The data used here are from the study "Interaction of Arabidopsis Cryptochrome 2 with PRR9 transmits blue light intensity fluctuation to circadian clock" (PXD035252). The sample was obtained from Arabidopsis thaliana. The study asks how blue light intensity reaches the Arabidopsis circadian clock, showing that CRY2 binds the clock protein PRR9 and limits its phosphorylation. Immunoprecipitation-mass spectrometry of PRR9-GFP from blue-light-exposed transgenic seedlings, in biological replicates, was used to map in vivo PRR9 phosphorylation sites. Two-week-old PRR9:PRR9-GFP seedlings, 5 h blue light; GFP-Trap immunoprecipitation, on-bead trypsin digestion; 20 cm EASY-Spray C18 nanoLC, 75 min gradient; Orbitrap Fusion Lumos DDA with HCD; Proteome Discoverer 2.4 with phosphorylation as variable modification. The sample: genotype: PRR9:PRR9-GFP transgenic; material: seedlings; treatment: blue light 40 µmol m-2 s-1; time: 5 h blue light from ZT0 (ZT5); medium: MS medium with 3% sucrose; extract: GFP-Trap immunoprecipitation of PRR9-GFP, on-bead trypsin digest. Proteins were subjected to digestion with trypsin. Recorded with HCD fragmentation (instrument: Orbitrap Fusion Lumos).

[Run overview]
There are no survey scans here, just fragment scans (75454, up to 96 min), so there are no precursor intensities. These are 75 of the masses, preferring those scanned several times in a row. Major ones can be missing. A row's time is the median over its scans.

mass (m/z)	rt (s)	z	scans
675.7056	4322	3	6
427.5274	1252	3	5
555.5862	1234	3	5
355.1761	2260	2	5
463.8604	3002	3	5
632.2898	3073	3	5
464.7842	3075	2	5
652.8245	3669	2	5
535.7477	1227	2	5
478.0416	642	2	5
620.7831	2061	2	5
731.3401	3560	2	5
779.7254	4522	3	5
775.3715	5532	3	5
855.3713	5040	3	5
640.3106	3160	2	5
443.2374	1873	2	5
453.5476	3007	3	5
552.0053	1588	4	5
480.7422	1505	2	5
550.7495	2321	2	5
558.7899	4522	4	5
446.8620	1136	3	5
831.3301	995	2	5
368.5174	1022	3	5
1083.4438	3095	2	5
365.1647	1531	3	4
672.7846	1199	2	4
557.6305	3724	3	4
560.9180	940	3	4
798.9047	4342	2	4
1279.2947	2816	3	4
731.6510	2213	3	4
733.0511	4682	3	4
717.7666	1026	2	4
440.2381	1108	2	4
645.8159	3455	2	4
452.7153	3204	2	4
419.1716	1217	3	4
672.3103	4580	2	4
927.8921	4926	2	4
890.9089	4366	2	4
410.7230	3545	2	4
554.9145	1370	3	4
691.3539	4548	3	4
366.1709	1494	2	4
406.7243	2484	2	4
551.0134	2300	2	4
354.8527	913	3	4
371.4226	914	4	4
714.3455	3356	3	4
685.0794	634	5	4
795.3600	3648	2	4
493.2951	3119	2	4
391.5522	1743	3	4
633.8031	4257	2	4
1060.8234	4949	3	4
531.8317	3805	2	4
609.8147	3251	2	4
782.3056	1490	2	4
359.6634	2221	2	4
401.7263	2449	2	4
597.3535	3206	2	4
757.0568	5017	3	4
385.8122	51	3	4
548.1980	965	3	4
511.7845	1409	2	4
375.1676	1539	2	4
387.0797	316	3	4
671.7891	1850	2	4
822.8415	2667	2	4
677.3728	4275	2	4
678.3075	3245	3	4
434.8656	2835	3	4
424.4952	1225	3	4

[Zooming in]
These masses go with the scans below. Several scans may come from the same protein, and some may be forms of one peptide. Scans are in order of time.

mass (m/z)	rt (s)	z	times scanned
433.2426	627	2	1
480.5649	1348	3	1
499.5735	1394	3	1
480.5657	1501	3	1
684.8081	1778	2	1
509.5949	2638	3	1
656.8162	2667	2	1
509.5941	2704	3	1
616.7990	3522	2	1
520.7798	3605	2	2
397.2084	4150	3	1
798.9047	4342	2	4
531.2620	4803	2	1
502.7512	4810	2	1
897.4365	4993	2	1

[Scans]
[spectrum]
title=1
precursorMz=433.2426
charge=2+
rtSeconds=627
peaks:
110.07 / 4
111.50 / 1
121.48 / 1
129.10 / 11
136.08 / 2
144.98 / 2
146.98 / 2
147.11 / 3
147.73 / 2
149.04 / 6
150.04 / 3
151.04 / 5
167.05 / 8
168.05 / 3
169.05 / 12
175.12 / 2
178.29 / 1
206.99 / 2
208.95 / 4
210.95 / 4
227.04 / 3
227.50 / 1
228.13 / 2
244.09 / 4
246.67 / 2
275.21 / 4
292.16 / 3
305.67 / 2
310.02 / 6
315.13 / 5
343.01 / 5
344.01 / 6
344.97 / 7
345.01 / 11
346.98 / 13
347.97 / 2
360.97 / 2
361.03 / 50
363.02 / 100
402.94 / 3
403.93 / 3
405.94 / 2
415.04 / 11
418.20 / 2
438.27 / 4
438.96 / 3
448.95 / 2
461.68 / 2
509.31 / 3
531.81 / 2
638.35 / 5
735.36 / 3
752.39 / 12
Best hit: INEAYKK, 0.90
Protein: Peptidyl-prolyl cis-trans isomerase (At1g26550, A0A178WE75)
Annotation:
ion	m/z
y1-H2O	129.10
imm Y	136.08
y1	147.11
b2	228.13
y2	275.21
y3	438.27
y4	509.31
y5	638.35
y6-NH3	735.36
y6	752.39

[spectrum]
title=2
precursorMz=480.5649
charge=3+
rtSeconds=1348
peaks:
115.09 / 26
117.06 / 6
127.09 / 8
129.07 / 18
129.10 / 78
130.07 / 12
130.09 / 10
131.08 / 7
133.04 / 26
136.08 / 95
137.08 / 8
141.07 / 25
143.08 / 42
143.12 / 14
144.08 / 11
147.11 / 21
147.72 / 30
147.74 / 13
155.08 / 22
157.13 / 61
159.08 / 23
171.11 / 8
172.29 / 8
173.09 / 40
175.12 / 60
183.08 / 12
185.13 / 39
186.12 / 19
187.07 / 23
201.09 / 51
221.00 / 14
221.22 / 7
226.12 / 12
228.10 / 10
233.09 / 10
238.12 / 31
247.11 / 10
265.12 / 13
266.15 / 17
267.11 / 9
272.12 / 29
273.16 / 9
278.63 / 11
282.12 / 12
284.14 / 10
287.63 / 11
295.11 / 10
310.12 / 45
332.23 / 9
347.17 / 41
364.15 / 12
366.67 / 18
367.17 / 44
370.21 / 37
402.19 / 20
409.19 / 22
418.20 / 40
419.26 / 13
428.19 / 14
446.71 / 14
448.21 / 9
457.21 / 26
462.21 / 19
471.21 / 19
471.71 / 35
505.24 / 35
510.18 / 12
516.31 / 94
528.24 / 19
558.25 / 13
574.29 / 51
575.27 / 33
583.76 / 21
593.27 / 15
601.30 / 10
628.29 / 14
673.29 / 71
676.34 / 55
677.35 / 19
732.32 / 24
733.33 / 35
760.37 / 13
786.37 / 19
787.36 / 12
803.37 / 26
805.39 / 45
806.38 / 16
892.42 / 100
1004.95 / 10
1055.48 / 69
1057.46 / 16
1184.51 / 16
Best hit: IAAEYSEC(cam)PSGKK, 0.99
Protein: Peptidyl-prolyl cis-trans isomerase (At1g26550, A0A178WE75)
Annotation:
ion	m/z
y1-H2O	129.10
y1-NH3	130.09
imm C(cam)	133.04
imm Y	136.08
imm Y isotope	137.08
y1	147.11
a2	157.13
b2	185.13
int AAE	272.12
y3	332.23
int AEY	364.15
int PSGK	370.21
y4	419.26
y8++	446.71
y5	516.31
y9++	528.24
y10-H2O++	583.76
y11++	628.29
y6	676.34
y7	805.39
y8	892.42
y9	1055.48
y10	1184.51

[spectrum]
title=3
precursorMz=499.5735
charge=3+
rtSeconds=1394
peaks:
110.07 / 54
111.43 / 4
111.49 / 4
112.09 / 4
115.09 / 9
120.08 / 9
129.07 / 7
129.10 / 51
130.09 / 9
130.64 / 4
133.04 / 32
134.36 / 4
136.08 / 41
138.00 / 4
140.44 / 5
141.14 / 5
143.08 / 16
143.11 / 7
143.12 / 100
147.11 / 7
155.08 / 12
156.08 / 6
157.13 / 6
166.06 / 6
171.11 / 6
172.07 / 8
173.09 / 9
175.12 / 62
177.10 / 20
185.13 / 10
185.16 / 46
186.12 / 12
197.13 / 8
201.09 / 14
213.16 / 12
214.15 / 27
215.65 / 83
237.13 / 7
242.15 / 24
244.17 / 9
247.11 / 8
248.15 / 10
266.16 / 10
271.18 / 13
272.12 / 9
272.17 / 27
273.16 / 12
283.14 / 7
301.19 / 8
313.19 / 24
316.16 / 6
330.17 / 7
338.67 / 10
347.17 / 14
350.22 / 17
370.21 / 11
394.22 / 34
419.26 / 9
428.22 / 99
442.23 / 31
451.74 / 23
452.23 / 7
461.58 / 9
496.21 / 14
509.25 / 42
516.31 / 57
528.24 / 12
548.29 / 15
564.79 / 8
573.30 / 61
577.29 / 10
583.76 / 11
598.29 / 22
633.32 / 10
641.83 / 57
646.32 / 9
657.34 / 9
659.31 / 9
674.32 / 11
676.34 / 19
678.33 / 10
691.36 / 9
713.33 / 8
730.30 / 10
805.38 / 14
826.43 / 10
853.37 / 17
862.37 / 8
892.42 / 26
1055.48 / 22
Against scan 2, this peptide measures about 57.03 Da heavier. Recurring here: scan 2's y1, y4, y5, y6, y7, y8, y9 and y9++. Moved by the same mass: scan 2's b2 to 242.15.
Best hit: (cam)-IAAEYSEC(cam)PSGKK, 0.85
Protein: Peptidyl-prolyl cis-trans isomerase (At1g26550, A0A178WE75)
Annotation:
ion	m/z
y1-H2O	129.10
y1-NH3	130.09
imm C(cam)	133.04
imm Y	136.08
a1	143.12
y1	147.11
b1	171.11
a2	214.15
b2	242.15
int AAE	272.12
b3	313.19
y6++	338.67
int PSGK	370.21
y4	419.26
b4	442.23
y5	516.31
y9++	528.24
y10-H2O++	583.76
y6-NH3	659.31
y6	676.34
y7	805.38
y8	892.42
y9	1055.48

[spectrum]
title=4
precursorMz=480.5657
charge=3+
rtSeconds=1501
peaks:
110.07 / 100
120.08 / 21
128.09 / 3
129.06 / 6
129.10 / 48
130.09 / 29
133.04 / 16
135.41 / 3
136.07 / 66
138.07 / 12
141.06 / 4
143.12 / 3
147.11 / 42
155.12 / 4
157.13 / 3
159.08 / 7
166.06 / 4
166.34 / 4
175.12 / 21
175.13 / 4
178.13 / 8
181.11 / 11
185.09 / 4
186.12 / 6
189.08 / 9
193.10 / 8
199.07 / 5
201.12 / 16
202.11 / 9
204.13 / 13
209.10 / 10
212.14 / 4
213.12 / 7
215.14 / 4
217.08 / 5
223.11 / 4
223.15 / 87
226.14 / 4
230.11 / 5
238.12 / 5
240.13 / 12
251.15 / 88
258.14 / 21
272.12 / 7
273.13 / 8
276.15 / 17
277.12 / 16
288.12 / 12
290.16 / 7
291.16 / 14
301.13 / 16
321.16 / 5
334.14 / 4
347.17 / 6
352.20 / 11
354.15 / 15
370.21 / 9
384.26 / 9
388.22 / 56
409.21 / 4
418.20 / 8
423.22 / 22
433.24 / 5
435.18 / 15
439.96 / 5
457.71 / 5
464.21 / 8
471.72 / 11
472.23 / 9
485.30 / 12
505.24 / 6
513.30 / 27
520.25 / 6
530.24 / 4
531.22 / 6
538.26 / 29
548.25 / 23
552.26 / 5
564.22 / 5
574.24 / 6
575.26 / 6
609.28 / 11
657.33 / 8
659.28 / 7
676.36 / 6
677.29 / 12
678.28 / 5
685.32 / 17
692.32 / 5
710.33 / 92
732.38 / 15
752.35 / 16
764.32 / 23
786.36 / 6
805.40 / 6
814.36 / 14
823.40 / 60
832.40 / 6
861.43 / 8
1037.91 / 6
Best hit: KIAAEYSEC(cam)PSGK, 0.99
Protein: Peptidyl-prolyl cis-trans isomerase (At1g26550, A0A178WE75)
Annotation:
ion	m/z
y1-H2O	129.10
y1-NH3	130.09
imm C(cam)	133.04
imm Y	136.07
y1	147.11
y2-H2O	186.12
y2	204.13
int AAE	272.12
y3	291.16
y4-H2O	370.21
b4	384.26
y4	388.22
int AAEY	435.18
a5	485.30
b5	513.30
y5-H2O	530.24
y5	548.25
b10++	575.26
y6-H2O	659.28
b6	676.36
y6	677.29
y7	764.32

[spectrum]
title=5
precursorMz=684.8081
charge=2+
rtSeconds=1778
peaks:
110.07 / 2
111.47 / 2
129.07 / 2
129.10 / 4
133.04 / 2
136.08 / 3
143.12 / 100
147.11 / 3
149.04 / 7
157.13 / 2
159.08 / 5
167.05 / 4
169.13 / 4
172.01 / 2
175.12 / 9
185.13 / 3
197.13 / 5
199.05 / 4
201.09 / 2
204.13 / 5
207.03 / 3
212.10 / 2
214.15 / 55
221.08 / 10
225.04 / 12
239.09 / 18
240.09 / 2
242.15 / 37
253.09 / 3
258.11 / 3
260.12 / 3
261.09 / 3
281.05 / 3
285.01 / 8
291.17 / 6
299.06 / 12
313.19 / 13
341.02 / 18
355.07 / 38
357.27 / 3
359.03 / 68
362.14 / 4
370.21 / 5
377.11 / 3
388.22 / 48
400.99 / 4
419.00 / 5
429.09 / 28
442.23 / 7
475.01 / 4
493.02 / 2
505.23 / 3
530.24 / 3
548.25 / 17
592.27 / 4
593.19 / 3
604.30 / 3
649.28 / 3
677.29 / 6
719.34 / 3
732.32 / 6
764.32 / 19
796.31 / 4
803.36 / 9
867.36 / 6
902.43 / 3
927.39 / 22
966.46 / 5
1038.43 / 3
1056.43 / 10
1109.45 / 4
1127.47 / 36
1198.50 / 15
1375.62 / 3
Relative to scan 4, this peptide measures about 71.07 Da lighter. Recurring here: that scan's y1, y2, y3, y4, y5, y6 and y7. Moved by the same mass: that scan's b4 to 313.19 (b3 here), b5 to 442.23 (b4 here).
Best hit: (cam)-IAAEYSEC(cam)PSGK, 0.80
Protein: Peptidyl-prolyl cis-trans isomerase (At1g26550, A0A178WE75), if the peptide is right
Annotation:
ion	m/z
y1-H2O	129.10
imm C(cam)	133.04
imm Y	136.08
a1	143.12
y1	147.11
int AE	201.09
y2	204.13
a2	214.15
b2	242.15
y3	291.17
b3	313.19
y4-H2O	370.21
int SEC(cam)	377.11
y4	388.22
b4	442.23
y5-H2O	530.24
y5	548.25
y6	677.29
y7	764.32
b7-H2O	803.36
y8	927.39
y9-H2O	1038.43
y9	1056.43
y10-H2O	1109.45
y10	1127.47
y11	1198.50

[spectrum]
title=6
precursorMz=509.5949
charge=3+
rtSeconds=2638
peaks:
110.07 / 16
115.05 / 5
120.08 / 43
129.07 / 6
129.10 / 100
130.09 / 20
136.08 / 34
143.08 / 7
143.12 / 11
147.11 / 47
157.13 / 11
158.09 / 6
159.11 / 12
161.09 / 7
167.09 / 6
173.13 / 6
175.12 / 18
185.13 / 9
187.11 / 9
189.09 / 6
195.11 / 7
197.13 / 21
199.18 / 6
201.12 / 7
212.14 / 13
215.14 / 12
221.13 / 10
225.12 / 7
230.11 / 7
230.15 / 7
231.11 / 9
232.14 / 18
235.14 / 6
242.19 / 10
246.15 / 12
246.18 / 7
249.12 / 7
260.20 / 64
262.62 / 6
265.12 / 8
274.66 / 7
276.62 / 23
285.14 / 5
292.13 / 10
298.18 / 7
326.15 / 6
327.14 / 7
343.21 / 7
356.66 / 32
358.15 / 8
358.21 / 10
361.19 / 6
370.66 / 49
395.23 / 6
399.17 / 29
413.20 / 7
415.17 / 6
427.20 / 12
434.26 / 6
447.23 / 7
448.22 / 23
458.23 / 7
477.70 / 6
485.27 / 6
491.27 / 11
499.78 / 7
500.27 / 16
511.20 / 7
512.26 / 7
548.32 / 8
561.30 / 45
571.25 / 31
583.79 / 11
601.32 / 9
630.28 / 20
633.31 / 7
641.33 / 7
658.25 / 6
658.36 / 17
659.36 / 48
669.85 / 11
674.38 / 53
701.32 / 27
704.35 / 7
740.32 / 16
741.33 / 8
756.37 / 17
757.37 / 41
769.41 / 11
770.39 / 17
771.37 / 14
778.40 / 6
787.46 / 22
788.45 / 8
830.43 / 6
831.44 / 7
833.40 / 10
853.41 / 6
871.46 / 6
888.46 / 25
Best hit: STHGYH(cam)IILSEGR, 0.70
Protein: Peptidyl-prolyl cis-trans isomerase (At1g26550, A0A178WE75), if the peptide is right
Annotation:
ion	m/z
imm H	110.07
imm Y	136.08
y1-NH3	158.09
a2	161.09
y1	175.12
b2	189.09
y2	232.14
b3	326.15
int HGY	358.15
y3	361.19
b6++	370.66
int GYH(cam)	415.17
b7++	427.20
y4	448.22
y5	561.30
y10++	601.32
y11++	669.85
y6	674.38
b6	740.32
y7	787.46

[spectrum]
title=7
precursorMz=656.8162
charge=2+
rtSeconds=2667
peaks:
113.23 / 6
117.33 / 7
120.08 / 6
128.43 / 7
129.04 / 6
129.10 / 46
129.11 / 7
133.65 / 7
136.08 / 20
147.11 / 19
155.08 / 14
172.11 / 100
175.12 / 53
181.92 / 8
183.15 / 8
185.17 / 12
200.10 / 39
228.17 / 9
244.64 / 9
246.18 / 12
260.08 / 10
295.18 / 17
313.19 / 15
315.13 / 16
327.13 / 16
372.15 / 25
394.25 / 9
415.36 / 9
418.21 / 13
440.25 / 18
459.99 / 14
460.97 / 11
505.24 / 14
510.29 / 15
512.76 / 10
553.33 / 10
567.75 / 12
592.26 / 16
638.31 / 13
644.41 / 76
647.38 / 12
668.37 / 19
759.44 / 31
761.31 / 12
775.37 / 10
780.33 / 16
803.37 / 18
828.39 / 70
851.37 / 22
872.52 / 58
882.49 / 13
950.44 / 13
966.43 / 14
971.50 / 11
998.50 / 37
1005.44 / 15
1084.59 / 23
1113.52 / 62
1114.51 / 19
Best hit: (cam)-AADGLGTC(cam)TYVK, 0.70
Protein: Peptidyl-prolyl cis-trans isomerase (At1g26550, A0A178WE75), if the peptide is right
Annotation:
ion	m/z
y1-H2O	129.10
imm Y	136.08
y1	147.11
a2	172.11
b2	200.10
y2-H2O	228.17
y2	246.18
b3	315.13
b4	372.15
y4	510.29
y7	828.39
y9	998.50
y10	1113.52

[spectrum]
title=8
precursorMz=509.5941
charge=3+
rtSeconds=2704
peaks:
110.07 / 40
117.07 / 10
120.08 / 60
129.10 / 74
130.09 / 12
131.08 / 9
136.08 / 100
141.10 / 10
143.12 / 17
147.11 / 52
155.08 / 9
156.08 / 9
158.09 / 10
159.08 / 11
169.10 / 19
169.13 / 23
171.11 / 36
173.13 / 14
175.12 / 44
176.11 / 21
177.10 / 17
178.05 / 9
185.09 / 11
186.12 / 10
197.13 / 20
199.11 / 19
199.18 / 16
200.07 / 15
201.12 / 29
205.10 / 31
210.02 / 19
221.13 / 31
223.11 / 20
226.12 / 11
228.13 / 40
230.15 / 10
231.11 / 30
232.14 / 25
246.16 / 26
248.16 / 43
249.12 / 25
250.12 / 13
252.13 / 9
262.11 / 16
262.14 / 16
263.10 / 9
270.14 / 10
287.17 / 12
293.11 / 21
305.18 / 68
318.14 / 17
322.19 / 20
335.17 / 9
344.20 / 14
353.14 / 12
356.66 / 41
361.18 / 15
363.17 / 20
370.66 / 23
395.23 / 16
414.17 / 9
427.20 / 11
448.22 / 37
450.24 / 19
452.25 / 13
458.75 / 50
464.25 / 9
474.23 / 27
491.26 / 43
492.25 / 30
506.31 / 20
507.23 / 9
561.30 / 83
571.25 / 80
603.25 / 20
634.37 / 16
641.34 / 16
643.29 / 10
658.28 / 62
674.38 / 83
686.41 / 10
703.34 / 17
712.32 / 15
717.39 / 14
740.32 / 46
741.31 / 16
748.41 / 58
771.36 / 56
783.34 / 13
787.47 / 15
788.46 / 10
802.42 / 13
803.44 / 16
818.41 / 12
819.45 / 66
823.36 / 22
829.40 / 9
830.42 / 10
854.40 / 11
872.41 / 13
Best hit: (cam)-STHGYHIILSEGR, 0.65; alternatively STH(cam)GYHIILSEGR, 0.05
Protein: Peptidyl-prolyl cis-trans isomerase (At1g26550, A0A178WE75), if the peptide is right
Annotation, taking the likeliest candidate:
ion	m/z
imm H	110.07
a1	117.07
imm Y	136.08
y1-NH3	158.09
y1	175.12
y2	232.14
y3	361.18
b6++	370.66
b7++	427.20
y4	448.22
y5	561.30
b5	603.25
y11++	641.34
y6	674.38
b6	740.32
y7	787.47

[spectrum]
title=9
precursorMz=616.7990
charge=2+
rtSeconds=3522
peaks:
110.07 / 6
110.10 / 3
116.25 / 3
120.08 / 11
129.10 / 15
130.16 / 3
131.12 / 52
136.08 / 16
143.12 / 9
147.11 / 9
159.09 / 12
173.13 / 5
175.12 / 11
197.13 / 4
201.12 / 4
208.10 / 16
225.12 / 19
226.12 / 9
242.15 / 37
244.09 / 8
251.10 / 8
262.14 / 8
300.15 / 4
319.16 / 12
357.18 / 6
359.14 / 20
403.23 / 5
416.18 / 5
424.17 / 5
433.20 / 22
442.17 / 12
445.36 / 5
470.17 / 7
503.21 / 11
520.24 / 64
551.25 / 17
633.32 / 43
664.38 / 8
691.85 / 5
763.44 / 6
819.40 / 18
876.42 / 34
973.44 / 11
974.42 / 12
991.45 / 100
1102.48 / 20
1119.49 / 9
Best hit: LQDGWLSNGDK, 0.99
Protein: Peptidyl-prolyl cis-trans isomerase (At1g26550, A0A178WE75)
Annotation:
ion	m/z
y1-H2O	129.10
y1	147.11
imm W	159.09
int LS-CO	173.13
int LS	201.12
b2-NH3	225.12
b2	242.15
y2	262.14
y3	319.16
b3	357.18
int DGW	359.14
y4-NH3	416.18
y4	433.20
y5-NH3	503.21
y5	520.24
y10-H2O++	551.25
y6	633.32
y7	819.40
y8	876.42
y9-H2O	973.44
y9-NH3	974.42
y9	991.45
y10-NH3	1102.48

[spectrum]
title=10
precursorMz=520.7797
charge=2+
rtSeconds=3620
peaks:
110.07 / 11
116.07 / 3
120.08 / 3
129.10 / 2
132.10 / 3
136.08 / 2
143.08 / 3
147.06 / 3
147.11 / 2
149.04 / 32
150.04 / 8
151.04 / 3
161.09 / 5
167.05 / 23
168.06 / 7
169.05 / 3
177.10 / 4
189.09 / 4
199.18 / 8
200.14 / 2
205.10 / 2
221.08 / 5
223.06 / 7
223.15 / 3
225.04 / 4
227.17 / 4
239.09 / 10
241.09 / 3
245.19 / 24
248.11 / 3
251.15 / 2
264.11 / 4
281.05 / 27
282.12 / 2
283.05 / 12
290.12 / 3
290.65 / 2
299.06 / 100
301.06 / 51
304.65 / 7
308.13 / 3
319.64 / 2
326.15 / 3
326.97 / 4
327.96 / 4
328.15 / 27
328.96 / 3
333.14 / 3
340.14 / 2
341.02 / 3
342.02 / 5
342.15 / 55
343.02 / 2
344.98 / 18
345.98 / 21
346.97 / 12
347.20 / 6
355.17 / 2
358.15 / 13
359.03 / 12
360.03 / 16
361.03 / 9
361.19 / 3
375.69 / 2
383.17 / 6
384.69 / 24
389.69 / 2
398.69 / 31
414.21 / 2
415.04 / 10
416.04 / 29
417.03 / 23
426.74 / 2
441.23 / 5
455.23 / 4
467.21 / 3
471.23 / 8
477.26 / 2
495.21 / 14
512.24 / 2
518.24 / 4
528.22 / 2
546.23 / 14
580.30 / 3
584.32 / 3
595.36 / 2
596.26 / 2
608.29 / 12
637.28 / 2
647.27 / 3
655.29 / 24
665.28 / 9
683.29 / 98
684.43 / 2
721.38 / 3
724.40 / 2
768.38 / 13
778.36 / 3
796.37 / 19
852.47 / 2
Best hit: STHGYHIIL, 0.99
Protein: Peptidyl-prolyl cis-trans isomerase (At1g26550, A0A178WE75)
Annotation:
ion	m/z
imm H	110.07
y1	132.10
imm Y	136.08
a2	161.09
b2	189.09
y2-H2O	227.17
y2	245.19
b3-H2O	308.13
b3	326.15
b6-H2O++	333.14
b6++	342.15
a4	355.17
int HGY	358.15
b4	383.17
b7-H2O++	389.69
b7++	398.69
int YHI	414.21
y7++	426.74
b8++	455.23
int GYHI	471.23
y8++	477.26
int HGYH	495.21
a5	518.24
b5-H2O	528.22
b5	546.23
a6	655.29
b6-H2O	665.28
b6	683.29
a7	768.38
b7-H2O	778.36
b7	796.37
y7	852.47

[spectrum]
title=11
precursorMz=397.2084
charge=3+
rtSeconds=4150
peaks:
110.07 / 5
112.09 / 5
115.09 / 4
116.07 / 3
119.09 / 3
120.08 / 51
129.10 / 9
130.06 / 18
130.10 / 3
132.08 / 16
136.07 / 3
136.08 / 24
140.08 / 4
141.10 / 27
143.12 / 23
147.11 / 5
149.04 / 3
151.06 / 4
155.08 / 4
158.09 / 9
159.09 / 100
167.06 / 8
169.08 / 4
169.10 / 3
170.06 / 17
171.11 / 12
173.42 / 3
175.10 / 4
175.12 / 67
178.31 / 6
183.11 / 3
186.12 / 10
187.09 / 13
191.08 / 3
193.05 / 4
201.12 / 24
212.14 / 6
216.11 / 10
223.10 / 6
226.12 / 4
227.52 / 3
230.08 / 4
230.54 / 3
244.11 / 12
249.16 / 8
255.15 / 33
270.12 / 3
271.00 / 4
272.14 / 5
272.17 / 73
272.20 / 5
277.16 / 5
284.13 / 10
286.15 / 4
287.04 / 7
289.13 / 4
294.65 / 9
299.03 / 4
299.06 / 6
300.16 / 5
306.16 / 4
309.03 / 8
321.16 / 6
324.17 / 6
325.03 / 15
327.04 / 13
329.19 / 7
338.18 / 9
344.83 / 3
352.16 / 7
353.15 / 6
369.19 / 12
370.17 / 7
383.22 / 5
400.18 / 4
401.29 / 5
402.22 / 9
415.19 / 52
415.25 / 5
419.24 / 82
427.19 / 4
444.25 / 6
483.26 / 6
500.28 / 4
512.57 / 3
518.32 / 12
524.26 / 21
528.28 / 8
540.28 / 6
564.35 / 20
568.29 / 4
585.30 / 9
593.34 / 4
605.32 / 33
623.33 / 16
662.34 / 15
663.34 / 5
Best hit: (cam)-KGGDLGWFPR, 0.65; alternatively KGGD(cam)LGWFPR, 0.05
Protein: Peptidyl-prolyl cis-trans isomerase (At1g26550, A0A178WE75), if the peptide is right
Annotation, taking the likeliest candidate:
ion	m/z
imm R-NH3	112.09
imm F	120.08
int LG-CO	143.12
y1-NH3	158.09
imm W	159.09
int LG	171.11
y1	175.12
b1	186.12
int GW-CO	216.11
b2-NH3	226.12
int GGD	230.08
int GW	244.11
y2-NH3	255.15
y2	272.17
y4-NH3++	294.65
b3	300.16
y3-NH3	402.22
b4	415.19
y3	419.24
b5	528.28
b6	585.30
y4	605.32
y5	662.34

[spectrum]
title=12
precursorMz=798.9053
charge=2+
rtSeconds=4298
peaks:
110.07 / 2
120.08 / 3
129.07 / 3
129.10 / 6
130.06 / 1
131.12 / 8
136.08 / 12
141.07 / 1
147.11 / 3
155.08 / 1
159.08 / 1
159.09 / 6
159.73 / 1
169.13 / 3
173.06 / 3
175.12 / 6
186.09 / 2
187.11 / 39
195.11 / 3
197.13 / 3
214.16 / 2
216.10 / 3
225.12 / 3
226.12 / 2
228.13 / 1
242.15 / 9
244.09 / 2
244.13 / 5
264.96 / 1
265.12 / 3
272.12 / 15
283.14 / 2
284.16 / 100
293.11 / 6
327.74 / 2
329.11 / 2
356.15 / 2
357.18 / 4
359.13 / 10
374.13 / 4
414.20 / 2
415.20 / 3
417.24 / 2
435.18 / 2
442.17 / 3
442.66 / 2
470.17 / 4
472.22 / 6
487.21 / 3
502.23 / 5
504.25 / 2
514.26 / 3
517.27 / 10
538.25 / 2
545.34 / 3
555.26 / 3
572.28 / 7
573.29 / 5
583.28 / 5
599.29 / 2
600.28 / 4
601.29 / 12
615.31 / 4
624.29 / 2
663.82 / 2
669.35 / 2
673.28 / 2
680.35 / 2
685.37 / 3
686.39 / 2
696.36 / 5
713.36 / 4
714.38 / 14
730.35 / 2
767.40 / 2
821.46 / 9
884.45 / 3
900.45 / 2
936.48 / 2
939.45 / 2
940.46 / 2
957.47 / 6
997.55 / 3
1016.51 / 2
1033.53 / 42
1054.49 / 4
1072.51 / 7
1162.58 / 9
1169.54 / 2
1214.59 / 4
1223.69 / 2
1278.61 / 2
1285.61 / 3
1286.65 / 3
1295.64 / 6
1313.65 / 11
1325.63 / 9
Compared with scan 9, this peptide measures about 364.21 Da heavier. Recurring here: scan 9's b2 and b3. Moved by the same mass: that scan's y5 to 884.45 (y9 here), y6 to 997.55 (y10 here).
Best hit: LQDGWLSNGDKVPPA, 0.99
Protein: Peptidyl-prolyl cis-trans isomerase (At1g26550, A0A178WE75)
Annotation:
ion	m/z
imm W	159.09
y2	187.11
a2	214.16
b2-NH3	225.12
b2	242.15
y3	284.16
b3	357.18
int DGW	359.13
int SNGD	374.13
b4	414.20
int NGDK	415.20
int DGWL	472.22
a5	572.28
b11-NH3++	599.29
b5	600.28
a6	685.37
b6	713.36
y9	884.45
y10	997.55
b11	1214.59
b12-H2O	1295.64
b12	1313.65

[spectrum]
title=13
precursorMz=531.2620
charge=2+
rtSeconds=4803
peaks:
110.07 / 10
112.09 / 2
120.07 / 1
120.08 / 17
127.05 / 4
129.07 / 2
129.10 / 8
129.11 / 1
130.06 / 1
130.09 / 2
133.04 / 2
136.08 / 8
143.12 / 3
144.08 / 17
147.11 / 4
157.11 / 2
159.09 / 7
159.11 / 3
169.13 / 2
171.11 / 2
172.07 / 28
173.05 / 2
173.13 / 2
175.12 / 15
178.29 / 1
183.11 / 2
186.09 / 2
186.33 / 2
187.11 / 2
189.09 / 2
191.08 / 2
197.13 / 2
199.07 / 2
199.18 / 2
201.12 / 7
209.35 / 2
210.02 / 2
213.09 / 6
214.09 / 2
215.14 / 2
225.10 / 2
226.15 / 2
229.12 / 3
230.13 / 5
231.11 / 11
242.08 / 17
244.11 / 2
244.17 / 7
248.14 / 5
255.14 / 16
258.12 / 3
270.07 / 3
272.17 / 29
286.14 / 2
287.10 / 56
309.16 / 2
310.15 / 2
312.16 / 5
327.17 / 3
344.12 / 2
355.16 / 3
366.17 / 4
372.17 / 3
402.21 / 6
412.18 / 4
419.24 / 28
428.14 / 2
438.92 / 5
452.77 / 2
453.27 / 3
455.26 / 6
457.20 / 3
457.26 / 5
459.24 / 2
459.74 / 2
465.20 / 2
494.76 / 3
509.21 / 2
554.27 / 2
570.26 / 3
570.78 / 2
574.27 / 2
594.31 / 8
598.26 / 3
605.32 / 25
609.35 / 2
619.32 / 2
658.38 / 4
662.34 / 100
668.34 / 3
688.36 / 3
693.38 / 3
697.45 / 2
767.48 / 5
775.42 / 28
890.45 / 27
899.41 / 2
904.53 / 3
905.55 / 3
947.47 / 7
Best hit: (cam)-GGDLGWFPR, 0.90
Protein: Peptidyl-prolyl cis-trans isomerase (At1g26550, A0A178WE75)
Annotation:
ion	m/z
imm R-NH3	112.09
imm F	120.08
int LG-CO	143.12
a2	144.08
y1-H2O	157.11
imm W	159.09
int LG	171.11
b2	172.07
int GD	173.05
y1	175.12
int DL-CO	201.12
int DL	229.12
int GW	244.11
y2-NH3	255.14
y2	272.17
b3	287.10
y3-NH3	402.21
y3	419.24
y4	605.32
y5	662.34
y6	775.42
y7	890.45
y8	947.47

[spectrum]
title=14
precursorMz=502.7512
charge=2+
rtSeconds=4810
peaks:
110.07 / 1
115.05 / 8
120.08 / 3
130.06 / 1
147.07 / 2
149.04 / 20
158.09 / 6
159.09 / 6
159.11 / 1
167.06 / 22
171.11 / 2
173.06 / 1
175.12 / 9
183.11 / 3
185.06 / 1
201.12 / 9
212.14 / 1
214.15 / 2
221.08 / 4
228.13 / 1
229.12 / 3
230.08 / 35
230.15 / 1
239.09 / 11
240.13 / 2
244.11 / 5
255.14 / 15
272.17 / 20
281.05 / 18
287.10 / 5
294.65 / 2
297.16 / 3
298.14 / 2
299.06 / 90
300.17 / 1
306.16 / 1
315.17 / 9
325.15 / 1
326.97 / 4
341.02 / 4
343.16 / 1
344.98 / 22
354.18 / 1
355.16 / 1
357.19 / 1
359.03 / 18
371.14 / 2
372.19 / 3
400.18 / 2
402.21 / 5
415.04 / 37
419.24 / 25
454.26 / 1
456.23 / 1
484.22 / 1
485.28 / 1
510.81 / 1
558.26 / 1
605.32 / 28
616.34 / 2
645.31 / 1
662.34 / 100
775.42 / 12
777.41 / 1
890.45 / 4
Compared with scan 13, the neutral mass is about 57.02 Da lighter. Shared peaks include that scan's y1, y2, y3, y4, y5, y6 and y7. Shifted by that mass: scan 13's b2 to 115.05, b3 to 230.08.
Best hit: GGDLGWFPR, 0.99
Protein: Peptidyl-prolyl cis-trans isomerase (At1g26550, A0A178WE75)
Annotation:
ion	m/z
b2	115.05
imm F	120.08
y1-NH3	158.09
imm W	159.09
int LG	171.11
int GD	173.06
y1	175.12
int DL-CO	201.12
int DL	229.12
b3	230.08
int GW	244.11
y2-NH3	255.14
y2	272.17
y4-NH3++	294.65
a4	315.17
b4-H2O	325.15
b4	343.16
int LGW	357.19
a5	372.19
b5	400.18
y3-NH3	402.21
y3	419.24
y4	605.32
y5-NH3	645.31
y5	662.34
y6	775.42
y7	890.45

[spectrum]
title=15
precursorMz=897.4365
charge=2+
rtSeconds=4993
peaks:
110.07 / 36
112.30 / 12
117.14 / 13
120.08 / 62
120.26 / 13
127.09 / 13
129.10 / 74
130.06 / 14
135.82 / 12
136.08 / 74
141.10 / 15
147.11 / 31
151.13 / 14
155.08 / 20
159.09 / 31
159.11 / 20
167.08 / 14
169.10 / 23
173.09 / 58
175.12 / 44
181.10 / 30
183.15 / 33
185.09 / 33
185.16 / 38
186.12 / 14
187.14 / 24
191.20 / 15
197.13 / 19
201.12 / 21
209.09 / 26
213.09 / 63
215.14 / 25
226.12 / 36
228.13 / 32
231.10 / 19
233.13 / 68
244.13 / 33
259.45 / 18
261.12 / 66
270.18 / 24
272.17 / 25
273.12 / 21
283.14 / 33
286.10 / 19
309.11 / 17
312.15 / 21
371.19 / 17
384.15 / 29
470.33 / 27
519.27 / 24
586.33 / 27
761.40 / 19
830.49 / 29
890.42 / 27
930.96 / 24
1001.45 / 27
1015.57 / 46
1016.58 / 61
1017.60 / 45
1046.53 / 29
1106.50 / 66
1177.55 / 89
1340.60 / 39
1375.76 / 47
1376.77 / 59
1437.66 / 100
Best hit: LGVSPYASEEEIWASR, 0.99
Protein: Protein CHAPERONE-LIKE PROTEIN OF POR1, chloroplastic (CPP1, Q9FN50)
Annotation:
ion	m/z
imm Y	136.08
imm W	159.09
y1	175.12
int GVS-H2O	226.12
int GVS	244.13
b3	270.18
y4	519.27
y6	761.40
y7	890.42
y9	1106.50
y10	1177.55
y11	1340.60
y12	1437.66

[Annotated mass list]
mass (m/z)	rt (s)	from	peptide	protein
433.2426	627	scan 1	INEAYKK	Peptidyl-prolyl cis-trans isomerase (A0A178WE75)
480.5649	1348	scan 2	IAAEYSEC(cam)PSGKK	Peptidyl-prolyl cis-trans isomerase (A0A178WE75)
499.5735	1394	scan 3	(cam)-IAAEYSEC(cam)PSGKK	Peptidyl-prolyl cis-trans isomerase (A0A178WE75)
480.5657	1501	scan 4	KIAAEYSEC(cam)PSGK	Peptidyl-prolyl cis-trans isomerase (A0A178WE75)
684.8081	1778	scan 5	(cam)-IAAEYSEC(cam)PSGK (uncertain)	Peptidyl-prolyl cis-trans isomerase (A0A178WE75), if the peptide is right
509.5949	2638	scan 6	STHGYH(cam)IILSEGR (uncertain)	Peptidyl-prolyl cis-trans isomerase (A0A178WE75), if the peptide is right
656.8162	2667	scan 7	(cam)-AADGLGTC(cam)TYVK (uncertain)	Peptidyl-prolyl cis-trans isomerase (A0A178WE75), if the peptide is right
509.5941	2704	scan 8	(cam)-STHGYHIILSEGR (uncertain)	Peptidyl-prolyl cis-trans isomerase (A0A178WE75), if the peptide is right
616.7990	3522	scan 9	LQDGWLSNGDK	Peptidyl-prolyl cis-trans isomerase (A0A178WE75)
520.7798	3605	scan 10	STHGYHIIL	Peptidyl-prolyl cis-trans isomerase (A0A178WE75)
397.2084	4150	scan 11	(cam)-KGGDLGWFPR (uncertain)	Peptidyl-prolyl cis-trans isomerase (A0A178WE75), if the peptide is right
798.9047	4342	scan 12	LQDGWLSNGDKVPPA	Peptidyl-prolyl cis-trans isomerase (A0A178WE75)
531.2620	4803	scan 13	(cam)-GGDLGWFPR	Peptidyl-prolyl cis-trans isomerase (A0A178WE75)
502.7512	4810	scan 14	GGDLGWFPR	Peptidyl-prolyl cis-trans isomerase (A0A178WE75)
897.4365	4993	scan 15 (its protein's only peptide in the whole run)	LGVSPYASEEEIWASR	CPP1 (rests on one peptide)

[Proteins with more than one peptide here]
- Scans 1, 2, 3, 4, 9, 10, 12, 13 and 14: 7 peptides of Peptidyl-prolyl cis-trans isomerase (At1g26550, A0A178WE75). These scans cover residues 56-77, 81-103 and 128-136 of its 142 residues. Scans 5, 6, 7, 8 and 11 may belong here too.